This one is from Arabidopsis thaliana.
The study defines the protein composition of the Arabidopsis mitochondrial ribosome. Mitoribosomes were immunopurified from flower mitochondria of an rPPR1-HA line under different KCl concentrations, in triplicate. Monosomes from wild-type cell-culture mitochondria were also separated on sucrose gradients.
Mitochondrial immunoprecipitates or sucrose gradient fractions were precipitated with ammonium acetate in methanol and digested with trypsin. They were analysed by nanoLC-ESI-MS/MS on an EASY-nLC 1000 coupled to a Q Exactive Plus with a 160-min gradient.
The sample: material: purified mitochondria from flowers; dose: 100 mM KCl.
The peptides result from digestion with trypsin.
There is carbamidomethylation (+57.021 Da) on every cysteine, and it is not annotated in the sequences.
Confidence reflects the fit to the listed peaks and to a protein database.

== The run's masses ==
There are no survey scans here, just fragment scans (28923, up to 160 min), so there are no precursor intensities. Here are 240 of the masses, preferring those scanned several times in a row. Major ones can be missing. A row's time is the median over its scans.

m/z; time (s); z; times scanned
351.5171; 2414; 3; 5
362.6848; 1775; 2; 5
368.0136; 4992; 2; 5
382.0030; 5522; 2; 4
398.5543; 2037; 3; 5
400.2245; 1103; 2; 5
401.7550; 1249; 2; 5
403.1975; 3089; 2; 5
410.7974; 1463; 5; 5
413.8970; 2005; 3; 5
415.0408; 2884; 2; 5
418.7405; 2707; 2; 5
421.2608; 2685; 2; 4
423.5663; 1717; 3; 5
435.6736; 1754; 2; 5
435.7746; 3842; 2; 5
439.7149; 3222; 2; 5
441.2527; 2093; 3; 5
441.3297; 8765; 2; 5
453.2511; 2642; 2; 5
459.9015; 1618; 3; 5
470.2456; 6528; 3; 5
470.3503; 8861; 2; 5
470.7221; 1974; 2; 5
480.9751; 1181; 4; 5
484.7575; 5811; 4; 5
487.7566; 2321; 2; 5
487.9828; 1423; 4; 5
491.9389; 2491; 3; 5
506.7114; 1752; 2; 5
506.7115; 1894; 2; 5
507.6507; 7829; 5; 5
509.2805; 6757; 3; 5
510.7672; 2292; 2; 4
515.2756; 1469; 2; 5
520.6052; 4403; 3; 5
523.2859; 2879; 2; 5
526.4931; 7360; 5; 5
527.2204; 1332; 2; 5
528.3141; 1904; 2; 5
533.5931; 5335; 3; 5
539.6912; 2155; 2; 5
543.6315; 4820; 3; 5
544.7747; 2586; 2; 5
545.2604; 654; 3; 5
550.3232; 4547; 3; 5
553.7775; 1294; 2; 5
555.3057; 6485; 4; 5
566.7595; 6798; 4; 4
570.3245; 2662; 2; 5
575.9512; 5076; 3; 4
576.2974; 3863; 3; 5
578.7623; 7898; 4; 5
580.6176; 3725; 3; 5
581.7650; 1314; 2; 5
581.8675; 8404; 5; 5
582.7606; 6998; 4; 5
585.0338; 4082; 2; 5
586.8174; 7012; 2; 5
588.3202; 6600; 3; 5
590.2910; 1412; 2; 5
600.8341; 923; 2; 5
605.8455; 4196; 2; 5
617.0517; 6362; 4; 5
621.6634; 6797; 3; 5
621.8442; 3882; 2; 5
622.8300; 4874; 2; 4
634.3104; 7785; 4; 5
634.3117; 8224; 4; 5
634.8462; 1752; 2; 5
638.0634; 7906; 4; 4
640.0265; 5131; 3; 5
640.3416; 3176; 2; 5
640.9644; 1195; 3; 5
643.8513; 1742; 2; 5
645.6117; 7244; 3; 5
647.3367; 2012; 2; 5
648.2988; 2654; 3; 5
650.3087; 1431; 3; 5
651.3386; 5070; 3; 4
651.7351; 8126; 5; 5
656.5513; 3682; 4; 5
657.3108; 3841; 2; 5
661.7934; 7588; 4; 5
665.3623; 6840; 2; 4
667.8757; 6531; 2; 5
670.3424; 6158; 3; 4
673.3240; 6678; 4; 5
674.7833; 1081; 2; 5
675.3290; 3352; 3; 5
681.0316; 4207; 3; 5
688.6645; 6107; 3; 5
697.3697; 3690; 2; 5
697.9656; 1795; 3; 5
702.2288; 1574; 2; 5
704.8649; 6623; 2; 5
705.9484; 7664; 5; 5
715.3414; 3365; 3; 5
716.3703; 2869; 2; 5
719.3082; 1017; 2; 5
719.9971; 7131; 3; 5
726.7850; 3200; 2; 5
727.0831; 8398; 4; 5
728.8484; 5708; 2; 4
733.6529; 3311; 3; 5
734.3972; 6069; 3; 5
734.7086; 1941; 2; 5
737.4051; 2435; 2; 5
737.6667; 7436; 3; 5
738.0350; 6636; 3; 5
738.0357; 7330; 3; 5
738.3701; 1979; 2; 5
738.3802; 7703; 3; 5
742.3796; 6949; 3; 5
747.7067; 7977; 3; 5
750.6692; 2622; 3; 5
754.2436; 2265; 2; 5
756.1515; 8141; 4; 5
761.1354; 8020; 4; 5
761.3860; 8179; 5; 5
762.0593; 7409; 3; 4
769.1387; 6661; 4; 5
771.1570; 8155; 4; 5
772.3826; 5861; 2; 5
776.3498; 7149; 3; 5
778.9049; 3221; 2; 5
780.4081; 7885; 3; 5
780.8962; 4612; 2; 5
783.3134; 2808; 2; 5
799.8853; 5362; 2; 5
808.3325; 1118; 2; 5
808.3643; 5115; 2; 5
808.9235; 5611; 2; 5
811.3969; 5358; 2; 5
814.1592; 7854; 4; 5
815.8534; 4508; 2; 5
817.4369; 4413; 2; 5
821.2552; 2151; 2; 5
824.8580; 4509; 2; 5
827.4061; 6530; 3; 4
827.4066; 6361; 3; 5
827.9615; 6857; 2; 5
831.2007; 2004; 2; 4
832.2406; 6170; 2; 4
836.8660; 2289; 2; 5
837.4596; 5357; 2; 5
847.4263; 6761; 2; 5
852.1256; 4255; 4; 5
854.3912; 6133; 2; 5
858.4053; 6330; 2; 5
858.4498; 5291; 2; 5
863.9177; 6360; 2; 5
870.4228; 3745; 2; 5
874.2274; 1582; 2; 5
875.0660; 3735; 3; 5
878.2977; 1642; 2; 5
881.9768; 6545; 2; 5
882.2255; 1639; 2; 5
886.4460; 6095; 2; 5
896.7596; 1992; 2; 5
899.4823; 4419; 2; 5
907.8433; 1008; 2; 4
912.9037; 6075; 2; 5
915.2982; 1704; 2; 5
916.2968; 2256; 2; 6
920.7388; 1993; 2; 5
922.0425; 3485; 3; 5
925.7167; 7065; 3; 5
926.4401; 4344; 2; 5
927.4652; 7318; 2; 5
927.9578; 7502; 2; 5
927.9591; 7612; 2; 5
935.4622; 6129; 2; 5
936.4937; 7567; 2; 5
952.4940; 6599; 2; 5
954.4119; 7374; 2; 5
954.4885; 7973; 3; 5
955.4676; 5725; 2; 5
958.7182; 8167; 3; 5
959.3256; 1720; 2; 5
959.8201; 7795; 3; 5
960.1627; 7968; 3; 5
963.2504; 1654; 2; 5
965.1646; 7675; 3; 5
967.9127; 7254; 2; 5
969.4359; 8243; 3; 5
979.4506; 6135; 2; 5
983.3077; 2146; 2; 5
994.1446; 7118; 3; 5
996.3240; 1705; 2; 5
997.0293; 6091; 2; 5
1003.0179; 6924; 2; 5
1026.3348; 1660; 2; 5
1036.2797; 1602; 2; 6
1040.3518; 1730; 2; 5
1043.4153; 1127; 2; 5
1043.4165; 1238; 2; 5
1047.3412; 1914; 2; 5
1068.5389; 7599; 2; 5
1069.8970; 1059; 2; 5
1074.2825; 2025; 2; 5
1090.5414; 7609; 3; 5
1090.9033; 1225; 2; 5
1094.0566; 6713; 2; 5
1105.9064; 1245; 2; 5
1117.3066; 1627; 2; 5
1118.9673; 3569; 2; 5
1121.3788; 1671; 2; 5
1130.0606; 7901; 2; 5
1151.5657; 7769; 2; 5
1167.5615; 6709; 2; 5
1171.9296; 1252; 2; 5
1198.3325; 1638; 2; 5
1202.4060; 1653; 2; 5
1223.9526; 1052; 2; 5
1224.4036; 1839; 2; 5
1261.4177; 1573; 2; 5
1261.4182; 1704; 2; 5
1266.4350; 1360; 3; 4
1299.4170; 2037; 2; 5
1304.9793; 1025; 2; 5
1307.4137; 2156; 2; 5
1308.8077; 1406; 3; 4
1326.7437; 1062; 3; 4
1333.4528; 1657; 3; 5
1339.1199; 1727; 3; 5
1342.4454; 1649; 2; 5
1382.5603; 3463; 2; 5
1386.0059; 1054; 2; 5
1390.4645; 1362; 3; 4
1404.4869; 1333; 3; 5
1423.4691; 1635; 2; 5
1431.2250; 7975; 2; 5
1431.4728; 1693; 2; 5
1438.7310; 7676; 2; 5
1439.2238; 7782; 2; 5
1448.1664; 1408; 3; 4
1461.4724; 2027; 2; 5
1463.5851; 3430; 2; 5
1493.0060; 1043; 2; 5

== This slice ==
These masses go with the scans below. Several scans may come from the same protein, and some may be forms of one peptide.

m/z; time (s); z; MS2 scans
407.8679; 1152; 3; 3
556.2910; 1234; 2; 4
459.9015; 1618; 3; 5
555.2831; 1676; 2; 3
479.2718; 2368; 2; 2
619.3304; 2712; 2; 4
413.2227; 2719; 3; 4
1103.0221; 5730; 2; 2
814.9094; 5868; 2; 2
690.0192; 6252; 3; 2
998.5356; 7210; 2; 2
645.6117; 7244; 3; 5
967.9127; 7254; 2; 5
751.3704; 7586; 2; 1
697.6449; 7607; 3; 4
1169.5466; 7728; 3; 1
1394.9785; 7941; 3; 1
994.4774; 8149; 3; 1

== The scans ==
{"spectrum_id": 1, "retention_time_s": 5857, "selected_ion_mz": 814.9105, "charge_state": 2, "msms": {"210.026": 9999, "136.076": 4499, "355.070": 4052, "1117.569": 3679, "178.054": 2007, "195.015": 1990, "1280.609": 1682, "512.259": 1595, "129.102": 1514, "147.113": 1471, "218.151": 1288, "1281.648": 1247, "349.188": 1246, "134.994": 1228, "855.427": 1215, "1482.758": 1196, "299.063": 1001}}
Peak annotations:
147.11  y1
218.15  y2
349.19  y3
512.26  y4
855.43  b8
1117.57  b10
1280.61  b11
129.10  y1-18
136.08  immonium Y
Assignment: (+42.01)-AATLGRDQYVYMAK (confidence 90%)
Protein: 14-3-3-like protein G-BOX factor 14 lambda (GRF6, P48349)

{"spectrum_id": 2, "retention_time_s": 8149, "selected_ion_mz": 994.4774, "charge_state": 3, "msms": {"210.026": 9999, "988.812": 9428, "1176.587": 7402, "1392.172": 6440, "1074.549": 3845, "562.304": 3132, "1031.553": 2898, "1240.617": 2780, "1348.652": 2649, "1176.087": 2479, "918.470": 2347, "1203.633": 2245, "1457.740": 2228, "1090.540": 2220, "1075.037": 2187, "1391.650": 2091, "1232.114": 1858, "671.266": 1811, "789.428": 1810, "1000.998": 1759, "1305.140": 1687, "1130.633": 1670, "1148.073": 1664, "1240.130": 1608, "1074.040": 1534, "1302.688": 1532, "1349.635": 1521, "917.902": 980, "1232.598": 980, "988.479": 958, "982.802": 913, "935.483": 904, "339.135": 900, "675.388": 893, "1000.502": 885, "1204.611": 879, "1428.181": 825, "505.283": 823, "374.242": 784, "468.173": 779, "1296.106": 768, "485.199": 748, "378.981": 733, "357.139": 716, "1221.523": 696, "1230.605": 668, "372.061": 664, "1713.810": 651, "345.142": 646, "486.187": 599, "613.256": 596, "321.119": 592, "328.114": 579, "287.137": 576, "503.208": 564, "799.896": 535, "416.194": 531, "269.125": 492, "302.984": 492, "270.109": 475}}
Peak annotations:
374.24  y3
505.28  y4
562.30  y5
675.39  y6
789.43  y7
918.47  y8
1031.55  y9
1130.63  y10
1457.74  y13
1000.50  y18^2+
1074.04  y19^2+
1176.09  y21^2+
1240.13  y22^2+
1391.65  y25^2+
287.14  b3
503.21  b5
799.90  y15-17^2+
269.13  b3-18
270.11  b3-17
357.14  b4-17
485.20  b5-18
486.19  b5-17
613.26  b6-18
671.27  b7-17
917.90  b17-17^2+
1296.11  b24-17^2+
988.48  precursor-18^3+
988.81  precursor-17^3+
328.11  int PDD
345.14  int SEQ
1001.00  y18^2+ iso1
1074.55  y19^2+ iso1
Assignment: QASSEQGFFMRPASPDDVLENLGMNLK (confidence 99%)
Protein: SHSP domain-containing protein (C24_LOCUS623, A0A5S9SZ36)

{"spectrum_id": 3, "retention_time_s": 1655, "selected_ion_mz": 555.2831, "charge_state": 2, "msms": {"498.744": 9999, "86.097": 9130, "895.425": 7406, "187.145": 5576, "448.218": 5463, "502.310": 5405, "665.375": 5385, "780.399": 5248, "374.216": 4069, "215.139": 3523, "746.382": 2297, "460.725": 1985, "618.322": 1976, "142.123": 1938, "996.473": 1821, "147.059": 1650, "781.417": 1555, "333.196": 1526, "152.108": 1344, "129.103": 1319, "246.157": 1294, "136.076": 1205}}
Peak annotations:
246.16  y2
374.22  y3
502.31  y4
665.38  y5
333.20  y5^2+
780.40  y6
895.43  y7
448.22  y7^2+
996.47  y8
498.74  y8^2+
215.14  b2
187.15  a2
86.10  immonium L/I
136.08  immonium Y
Assignment: LTDDYKQAR (confidence 99%)
Protein: NAB domain-containing protein (At1g64330, A0A5S9WRX0)

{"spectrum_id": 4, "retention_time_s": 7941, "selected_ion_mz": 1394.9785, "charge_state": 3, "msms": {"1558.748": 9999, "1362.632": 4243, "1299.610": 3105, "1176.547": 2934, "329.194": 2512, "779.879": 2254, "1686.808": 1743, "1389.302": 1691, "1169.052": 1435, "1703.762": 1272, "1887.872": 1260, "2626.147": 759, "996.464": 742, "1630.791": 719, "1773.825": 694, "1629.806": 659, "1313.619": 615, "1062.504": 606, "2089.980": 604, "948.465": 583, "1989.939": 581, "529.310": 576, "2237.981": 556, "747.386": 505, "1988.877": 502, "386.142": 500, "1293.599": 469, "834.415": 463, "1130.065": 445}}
Peak annotations:
329.19  y3
529.31  y5
747.39  y7
834.42  y8
948.47  y9
1062.50  y10
1176.55  y11
1362.63  y12
1558.75  y14
779.88  y14^2+
1686.81  y16
1773.83  y17
1887.87  y18
2089.98  y20
386.14  b3
996.46  b7
1389.30  precursor-17^3+
Assignment: (+42.01)-MDPYKYRPASSYNSPFFTTNSGAPVWNNNSSMTVGPR (confidence 85%) / MDPYK(+42.01)YRPASSYNSPFFTTNSGAPVWNNNSSMTVGPR (confidence 5%)
Protein: Catalase-2 (CAT2, P25819)

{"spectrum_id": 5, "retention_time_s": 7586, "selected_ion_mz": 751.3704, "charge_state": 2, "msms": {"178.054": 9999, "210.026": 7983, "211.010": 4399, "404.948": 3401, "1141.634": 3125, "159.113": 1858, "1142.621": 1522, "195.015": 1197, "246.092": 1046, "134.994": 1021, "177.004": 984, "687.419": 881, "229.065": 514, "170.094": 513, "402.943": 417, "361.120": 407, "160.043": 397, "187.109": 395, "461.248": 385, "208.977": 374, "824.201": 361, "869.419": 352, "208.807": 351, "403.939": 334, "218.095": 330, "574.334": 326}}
Peak annotations:
461.25  y4
574.33  y5
687.42  y6
1141.63  y10
246.09  b2
361.12  b3
229.07  b2-17
218.10  a2
Assignment: NMDPEEVLLNATR (confidence 90%)
Protein: Large ribosomal subunit protein mL43 (At3g59650, F4J9E4)

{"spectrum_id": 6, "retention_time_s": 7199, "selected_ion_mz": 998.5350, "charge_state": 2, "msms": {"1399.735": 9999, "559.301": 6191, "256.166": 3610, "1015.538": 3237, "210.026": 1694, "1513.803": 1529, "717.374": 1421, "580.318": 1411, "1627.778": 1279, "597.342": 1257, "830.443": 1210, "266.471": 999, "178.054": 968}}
Peak annotations:
559.30  y5
717.37  y7
830.44  y8
1015.54  y10
1399.74  y14
1513.80  y15
256.17  b3
597.34  b6
580.32  b6-17
Assignment: AAILNNPSSLNALSAPMVGR (confidence 90%)
Protein: Small ribosomal subunit protein mS47 (At4g31810, Q8RXN4)

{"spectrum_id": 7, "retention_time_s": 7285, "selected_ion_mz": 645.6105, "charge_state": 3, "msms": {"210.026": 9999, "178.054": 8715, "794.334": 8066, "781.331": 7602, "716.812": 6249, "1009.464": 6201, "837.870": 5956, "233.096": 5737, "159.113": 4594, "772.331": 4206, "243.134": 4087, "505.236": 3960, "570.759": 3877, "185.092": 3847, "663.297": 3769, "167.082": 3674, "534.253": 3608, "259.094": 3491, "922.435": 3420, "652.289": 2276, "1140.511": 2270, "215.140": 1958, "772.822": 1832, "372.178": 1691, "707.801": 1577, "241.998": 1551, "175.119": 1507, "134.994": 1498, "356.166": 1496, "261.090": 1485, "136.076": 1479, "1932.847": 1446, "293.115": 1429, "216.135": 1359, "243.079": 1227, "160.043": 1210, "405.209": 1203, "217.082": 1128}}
Peak annotations:
175.12  y1
405.21  y3
534.25  y4
663.30  y5
794.33  y6
922.44  y7
1009.46  y8
505.24  y8^2+
1140.51  y9
570.76  y9^2+
652.29  y10^2+
716.81  y11^2+
781.33  y12^2+
837.87  y13^2+
261.09  b2
707.80  y11-18^2+
772.33  y12-18^2+
772.82  y12-17^2+
243.08  b2-18
356.17  b3-18
233.10  a2
215.14  int LE-28
216.14  int SK
243.13  int LE
259.09  int EE
293.12  int EY
372.18  int LEE
136.08  immonium Y
Assignment: EMLEEYMSKMEETER (confidence 99%)
Protein: NAB domain-containing protein (At1g64330, A0A5S9WRX0)

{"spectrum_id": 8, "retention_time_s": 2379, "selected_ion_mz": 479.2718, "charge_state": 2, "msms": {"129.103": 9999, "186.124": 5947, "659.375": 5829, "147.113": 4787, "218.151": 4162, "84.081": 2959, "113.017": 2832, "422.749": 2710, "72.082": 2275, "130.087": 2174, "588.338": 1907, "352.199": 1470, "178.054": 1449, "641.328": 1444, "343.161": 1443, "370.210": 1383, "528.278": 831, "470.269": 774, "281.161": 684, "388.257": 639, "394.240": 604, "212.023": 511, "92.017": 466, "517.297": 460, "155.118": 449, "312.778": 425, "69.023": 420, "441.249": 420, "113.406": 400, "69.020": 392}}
Peak annotations:
147.11  y1
218.15  y2
388.26  y4
517.30  y5
588.34  y6
659.38  y7
394.24  y8^2+
422.75  y9^2+
370.21  b4
441.25  b5
641.33  b7
129.10  y1-18
130.09  y1-17
281.16  b3-18
352.20  b4-18
470.27  precursor-18^2+
186.12  int GK
343.16  int AAEA
72.08  immonium V
84.08  immonium K-17
Assignment: (+42.01)-AGKAAEAVAK (confidence 99%)
Protein: At4g22000 (At4g22000, O65448)

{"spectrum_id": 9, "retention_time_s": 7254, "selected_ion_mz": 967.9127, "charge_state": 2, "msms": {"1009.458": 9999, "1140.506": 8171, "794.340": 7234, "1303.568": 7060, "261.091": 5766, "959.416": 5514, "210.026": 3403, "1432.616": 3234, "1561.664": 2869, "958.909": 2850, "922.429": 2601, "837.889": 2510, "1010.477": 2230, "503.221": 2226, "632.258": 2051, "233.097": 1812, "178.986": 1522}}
The same neutral mass as scan 7, in a different charge state. The peaks in common include that scan's b2, y6, y7, y8 and y9.
Peak annotations:
794.34  y6
922.43  y7
1009.46  y8
1140.51  y9
1303.57  y10
1432.62  y11
1561.66  y12
261.09  b2
503.22  b4
632.26  b5
233.10  a2
958.91  precursor-18^2+
959.42  precursor-17^2+
Assignment: EMLEEYMSKMEETER (confidence 99%)
Protein: NAB domain-containing protein (At1g64330, A0A5S9WRX0)

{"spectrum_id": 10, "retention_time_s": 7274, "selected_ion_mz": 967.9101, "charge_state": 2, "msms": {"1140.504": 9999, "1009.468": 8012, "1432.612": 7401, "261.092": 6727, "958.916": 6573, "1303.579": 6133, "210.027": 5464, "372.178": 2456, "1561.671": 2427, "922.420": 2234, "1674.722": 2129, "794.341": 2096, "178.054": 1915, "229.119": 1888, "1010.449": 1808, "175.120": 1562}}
The same neutral mass as scan 7, in a different charge state and at about the same time. Recurring here: scan 7's b2, y1, y6, y7, y8 and y9.
Peak annotations:
175.12  y1
794.34  y6
922.42  y7
1009.47  y8
1140.50  y9
1303.58  y10
1432.61  y11
1561.67  y12
1674.72  y13
261.09  b2
958.92  precursor-18^2+
372.18  int LEE
Assignment: EMLEEYMSKMEETER (confidence 99%)
Protein: NAB domain-containing protein (At1g64330, A0A5S9WRX0)

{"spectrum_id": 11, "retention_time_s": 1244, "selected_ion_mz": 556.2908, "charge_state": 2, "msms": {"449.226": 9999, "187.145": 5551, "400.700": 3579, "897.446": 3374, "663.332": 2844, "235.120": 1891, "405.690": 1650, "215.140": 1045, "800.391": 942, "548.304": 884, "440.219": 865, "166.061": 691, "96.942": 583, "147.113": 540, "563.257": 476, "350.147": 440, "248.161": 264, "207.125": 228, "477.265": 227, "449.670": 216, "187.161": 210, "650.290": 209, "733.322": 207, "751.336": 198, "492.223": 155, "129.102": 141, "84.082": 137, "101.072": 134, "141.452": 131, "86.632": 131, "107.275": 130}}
Peak annotations:
147.11  y1
248.16  y2
477.27  y5
548.30  y6
663.33  y7
800.39  y8
400.70  y8^2+
897.45  y9
449.23  y9^2+
215.14  b2
129.10  y1-18
440.22  y9-18^2+
187.15  a2
207.13  int PH-28
235.12  int PH
350.15  int PHD
492.22  int PHDAA
563.26  int PHDAAA
84.08  immonium K-17
Assignment: TIPHDAAASTK (confidence 99%)
Protein: SHSP domain-containing protein (C24_LOCUS623, A0A5S9SZ36)

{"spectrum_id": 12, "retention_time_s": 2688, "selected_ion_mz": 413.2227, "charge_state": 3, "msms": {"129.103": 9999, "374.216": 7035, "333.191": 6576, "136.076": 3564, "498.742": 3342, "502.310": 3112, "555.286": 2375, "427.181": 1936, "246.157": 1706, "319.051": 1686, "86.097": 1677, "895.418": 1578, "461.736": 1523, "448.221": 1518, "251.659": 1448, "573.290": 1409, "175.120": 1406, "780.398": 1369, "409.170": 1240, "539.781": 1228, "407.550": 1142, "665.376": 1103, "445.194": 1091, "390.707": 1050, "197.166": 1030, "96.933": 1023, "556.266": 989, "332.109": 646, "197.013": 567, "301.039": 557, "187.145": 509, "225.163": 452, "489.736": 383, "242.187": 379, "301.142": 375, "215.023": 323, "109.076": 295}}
Compared with scan 3, the neutral mass is about 128.09 Da heavier. Shared peaks include that scan's y2, y3, y4, y5, y5^2+, y6, y7^2+ and y8^2+.
Peak annotations:
175.12  y1
246.16  y2
374.22  y3
502.31  y4
251.66  y4^2+
665.38  y5
333.19  y5^2+
780.40  y6
390.71  y6^2+
448.22  y7^2+
498.74  y8^2+
555.29  y9^2+
242.19  b2
573.29  b5
489.74  y8-18^2+
225.16  b2-17
556.27  b5-17
407.55  precursor-17^3+
332.11  int TDD
445.19  int LTDD
86.10  immonium L/I
136.08  immonium Y
Assignment: KLTDDYKQAR (confidence 99%)
Protein: NAB domain-containing protein (At1g64330, A0A5S9WRX0)

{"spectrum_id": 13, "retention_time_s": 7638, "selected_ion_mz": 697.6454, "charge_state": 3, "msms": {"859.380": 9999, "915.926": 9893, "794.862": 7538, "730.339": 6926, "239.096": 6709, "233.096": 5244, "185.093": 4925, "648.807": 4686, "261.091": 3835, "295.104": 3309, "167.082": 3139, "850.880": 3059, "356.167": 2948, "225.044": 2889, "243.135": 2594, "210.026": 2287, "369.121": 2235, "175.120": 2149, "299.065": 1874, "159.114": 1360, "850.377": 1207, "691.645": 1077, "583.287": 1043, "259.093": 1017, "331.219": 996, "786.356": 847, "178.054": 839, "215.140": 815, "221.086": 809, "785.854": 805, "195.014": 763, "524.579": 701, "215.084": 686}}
Relative to scan 7, the neutral mass is about 156.10 Da heavier. Recurring here: scan 7's b2 and y1. Shifted by that mass, divided by the ion's charge: that scan's y8^2+ to 583.29 (y9^2+ here), y9^2+ to 648.81 (y10^2+ here), y10^2+ to 730.34 (y11^2+ here), y11^2+ to 794.86 (y12^2+ here), y12^2+ to 859.38 (y13^2+ here).
Peak annotations:
175.12  y1
331.22  y2
583.29  y9^2+
648.81  y10^2+
730.34  y11^2+
794.86  y12^2+
859.38  y13^2+
915.93  y14^2+
261.09  b2
785.85  y12-18^2+
786.36  y12-17^2+
850.38  y13-18^2+
850.88  y13-17^2+
356.17  b3-18
233.10  a2
691.65  precursor-18^3+
215.14  int LE-28
243.14  int LE
259.09  int EE
Assignment: EMLEEYMSKMEETERR (confidence 99%)
Protein: NAB domain-containing protein (At1g64330, A0A5S9WRX0)

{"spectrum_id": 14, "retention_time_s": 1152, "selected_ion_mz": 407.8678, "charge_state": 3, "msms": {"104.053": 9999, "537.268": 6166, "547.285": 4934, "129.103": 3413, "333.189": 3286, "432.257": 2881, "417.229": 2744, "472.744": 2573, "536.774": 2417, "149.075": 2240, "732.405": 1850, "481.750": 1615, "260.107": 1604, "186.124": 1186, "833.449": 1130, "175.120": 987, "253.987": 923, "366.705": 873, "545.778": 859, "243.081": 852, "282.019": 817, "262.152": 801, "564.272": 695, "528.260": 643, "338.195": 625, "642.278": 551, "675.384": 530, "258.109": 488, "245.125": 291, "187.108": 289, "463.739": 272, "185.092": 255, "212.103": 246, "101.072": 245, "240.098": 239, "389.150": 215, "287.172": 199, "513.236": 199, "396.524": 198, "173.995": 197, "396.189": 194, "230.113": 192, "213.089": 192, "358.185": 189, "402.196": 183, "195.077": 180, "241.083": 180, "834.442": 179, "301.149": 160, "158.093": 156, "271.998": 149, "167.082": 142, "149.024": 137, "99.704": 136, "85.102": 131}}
Peak annotations:
175.12  y1
262.15  y2
333.19  y3
432.26  y4
547.29  y5
675.38  y6
338.20  y6^2+
732.41  y7
366.71  y7^2+
833.45  y8
417.23  y8^2+
481.75  y9^2+
545.78  y10^2+
260.11  b2
389.15  b3
158.09  y1-17
245.13  y2-17
472.74  y9-18^2+
536.77  y10-18^2+
537.27  y10-17^2+
243.08  b2-17
402.20  precursor-17^3+
186.12  int GK
230.11  int QE-28
240.10  int QE-18
258.11  int QE
287.17  int TGK
301.15  int GKD
101.07  immonium Q
104.05  immonium M
Assignment: MQETGKDVASR (confidence 99%)
Protein: NAB domain-containing protein (At1g64330, A0A5S9WRX0)

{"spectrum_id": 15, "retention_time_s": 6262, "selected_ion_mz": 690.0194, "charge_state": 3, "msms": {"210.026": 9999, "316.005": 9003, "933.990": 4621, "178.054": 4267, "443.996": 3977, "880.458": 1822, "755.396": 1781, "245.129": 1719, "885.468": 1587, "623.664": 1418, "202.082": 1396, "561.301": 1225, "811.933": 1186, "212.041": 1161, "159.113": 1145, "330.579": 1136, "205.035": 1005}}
Peak annotations:
561.30  y5
880.46  y8
755.40  y14^2+
811.93  y15^2+
885.47  y16^2+
933.99  y17^2+
202.08  b2
Assignment: SNPFLGSNKDKGYVSDLAR (confidence 90%)
Protein: Large ribosomal subunit protein uL5m (RPL5, P42793)

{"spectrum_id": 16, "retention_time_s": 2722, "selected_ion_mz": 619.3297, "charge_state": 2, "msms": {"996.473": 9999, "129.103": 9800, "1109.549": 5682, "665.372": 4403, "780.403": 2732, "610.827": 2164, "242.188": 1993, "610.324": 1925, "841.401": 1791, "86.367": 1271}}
Same neutral mass as scan 12, in a different charge state. The peaks in common include scan 12's b2, y5 and y6.
Peak annotations:
665.37  y5
780.40  y6
996.47  y8
1109.55  y9
242.19  b2
610.32  precursor-18^2+
610.83  precursor-17^2+
Assignment: KLTDDYKQAR (confidence 90%)
Protein: NAB domain-containing protein (At1g64330, A0A5S9WRX0)

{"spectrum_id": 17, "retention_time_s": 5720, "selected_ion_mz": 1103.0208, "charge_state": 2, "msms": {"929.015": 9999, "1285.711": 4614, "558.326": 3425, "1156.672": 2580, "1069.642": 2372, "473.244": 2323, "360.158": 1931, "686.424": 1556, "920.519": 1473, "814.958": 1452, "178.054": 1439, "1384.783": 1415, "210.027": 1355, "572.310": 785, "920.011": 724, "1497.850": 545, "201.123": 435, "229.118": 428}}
Peak annotations: no assignments
Assignment: not identified

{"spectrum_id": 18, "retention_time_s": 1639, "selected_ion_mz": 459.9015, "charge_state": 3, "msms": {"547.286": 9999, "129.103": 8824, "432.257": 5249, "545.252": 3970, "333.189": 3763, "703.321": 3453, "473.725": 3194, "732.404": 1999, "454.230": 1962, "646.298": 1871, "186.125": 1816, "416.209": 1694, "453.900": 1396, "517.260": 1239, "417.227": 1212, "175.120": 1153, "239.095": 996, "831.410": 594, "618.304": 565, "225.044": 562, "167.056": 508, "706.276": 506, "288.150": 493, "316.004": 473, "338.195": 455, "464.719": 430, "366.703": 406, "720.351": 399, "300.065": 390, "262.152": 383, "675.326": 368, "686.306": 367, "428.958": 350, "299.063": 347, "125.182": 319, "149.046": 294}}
Compared with scan 14, this peptide measures about 156.10 Da heavier. Recurring here: that scan's y2, y3, y4, y5, y6^2+, y7, y7^2+ and y8^2+. Moved by the same mass: scan 14's b2 to 416.21 (b3 here), b3 to 545.25 (b4 here).
Peak annotations:
175.12  y1
262.15  y2
333.19  y3
432.26  y4
547.29  y5
338.20  y6^2+
732.40  y7
366.70  y7^2+
417.23  y8^2+
288.15  b2
416.21  b3
545.25  b4
646.30  b5
703.32  b6
831.41  b7
473.73  b8^2+
464.72  b8-18^2+
517.26  a4
618.30  a5
675.33  a6
453.90  precursor-18^3+
454.23  precursor-17^3+
186.13  int GK
Assignment: RMQETGKDVASR (confidence 99%)
Protein: NAB domain-containing protein (At1g64330, A0A5S9WRX0)

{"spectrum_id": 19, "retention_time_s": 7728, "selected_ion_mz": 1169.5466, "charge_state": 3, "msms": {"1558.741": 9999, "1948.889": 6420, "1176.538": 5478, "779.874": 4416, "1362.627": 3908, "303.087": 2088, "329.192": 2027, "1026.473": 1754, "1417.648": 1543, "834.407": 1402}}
Relative to scan 4, this peptide measures about 676.30 Da lighter. Shared peaks include scan 4's y3, y8, y11, y12, y14 and y14^2+.
Peak annotations:
329.19  y3
834.41  y8
1176.54  y11
1362.63  y12
1558.74  y14
779.87  y14^2+
1026.47  b9
1417.65  b12
1948.89  b18
Assignment: YRPASSYNSPFFTTNSGAPVWNNNSSMTVGPR (confidence 60%)
Protein: Catalase-2 (CAT2, P25819), if the peptide is right

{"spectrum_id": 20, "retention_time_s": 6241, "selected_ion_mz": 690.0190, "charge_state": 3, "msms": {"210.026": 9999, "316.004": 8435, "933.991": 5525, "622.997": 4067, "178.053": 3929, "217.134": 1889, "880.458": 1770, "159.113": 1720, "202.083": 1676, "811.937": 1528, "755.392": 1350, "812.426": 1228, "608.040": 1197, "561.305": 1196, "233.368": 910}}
The same precursor as scan 15 and at about the same time. Recurring here: scan 15's b2, y5, y8, y14^2+, y15^2+ and y17^2+.
Peak annotations:
561.31  y5
880.46  y8
755.39  y14^2+
811.94  y15^2+
933.99  y17^2+
623.00  y17^3+
202.08  b2
Assignment: SNPFLGSNKDKGYVSDLAR (confidence 90%)
Protein: Large ribosomal subunit protein uL5m (RPL5, P42793)

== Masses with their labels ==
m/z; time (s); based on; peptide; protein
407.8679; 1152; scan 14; MQETGKDVASR; NAB domain-containing protein (A0A5S9WRX0)
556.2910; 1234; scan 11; TIPHDAAASTK; SHSP domain-containing protein (A0A5S9SZ36)
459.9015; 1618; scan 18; RMQETGKDVASR; NAB domain-containing protein (A0A5S9WRX0)
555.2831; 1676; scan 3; LTDDYKQAR; NAB domain-containing protein (A0A5S9WRX0)
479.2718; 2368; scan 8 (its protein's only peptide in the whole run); (+42.01)-AGKAAEAVAK; At4g22000 (O65448) (rests on one peptide)
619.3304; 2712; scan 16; KLTDDYKQAR; NAB domain-containing protein (A0A5S9WRX0)
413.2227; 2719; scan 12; KLTDDYKQAR; NAB domain-containing protein (A0A5S9WRX0)
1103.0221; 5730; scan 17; not assigned; -
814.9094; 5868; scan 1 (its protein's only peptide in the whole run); (+42.01)-AATLGRDQYVYMAK; GRF6 (rests on one peptide)
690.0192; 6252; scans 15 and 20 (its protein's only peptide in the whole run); SNPFLGSNKDKGYVSDLAR; RPL5 (rests on one peptide)
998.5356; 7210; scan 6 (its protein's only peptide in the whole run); AAILNNPSSLNALSAPMVGR; At4g31810 (rests on one peptide)
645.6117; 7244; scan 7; EMLEEYMSKMEETER; NAB domain-containing protein (A0A5S9WRX0)
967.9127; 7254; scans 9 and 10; EMLEEYMSKMEETER; NAB domain-containing protein (A0A5S9WRX0)
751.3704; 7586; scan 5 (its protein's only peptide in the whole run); NMDPEEVLLNATR; Large ribosomal subunit protein mL43 (F4J9E4) (rests on one peptide)
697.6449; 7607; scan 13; EMLEEYMSKMEETERR; NAB domain-containing protein (A0A5S9WRX0)
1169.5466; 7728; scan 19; YRPASSYNSPFFTTNSGAPVWNNNSSMTVGPR (uncertain); CAT2, if the peptide is right
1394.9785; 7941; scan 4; (+42.01)-MDPYKYRPASSYNSPFFTTNSGAPVWNNNSSMTVGPR (site uncertain); CAT2
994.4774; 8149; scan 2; QASSEQGFFMRPASPDDVLENLGMNLK; SHSP domain-containing protein (A0A5S9SZ36)

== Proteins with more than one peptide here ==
- Scans 2 and 11: 2 peptides of SHSP domain-containing protein (C24_LOCUS623, A0A5S9SZ36). These scans cover residues 57-83 and 117-127 of its 285 residues.
- Scans 3, 7, 9, 10, 12, 13, 14, 16 and 18: 6 peptides of NAB domain-containing protein (At1g64330, A0A5S9WRX0). These scans cover residues 297-333 of its 555 residues.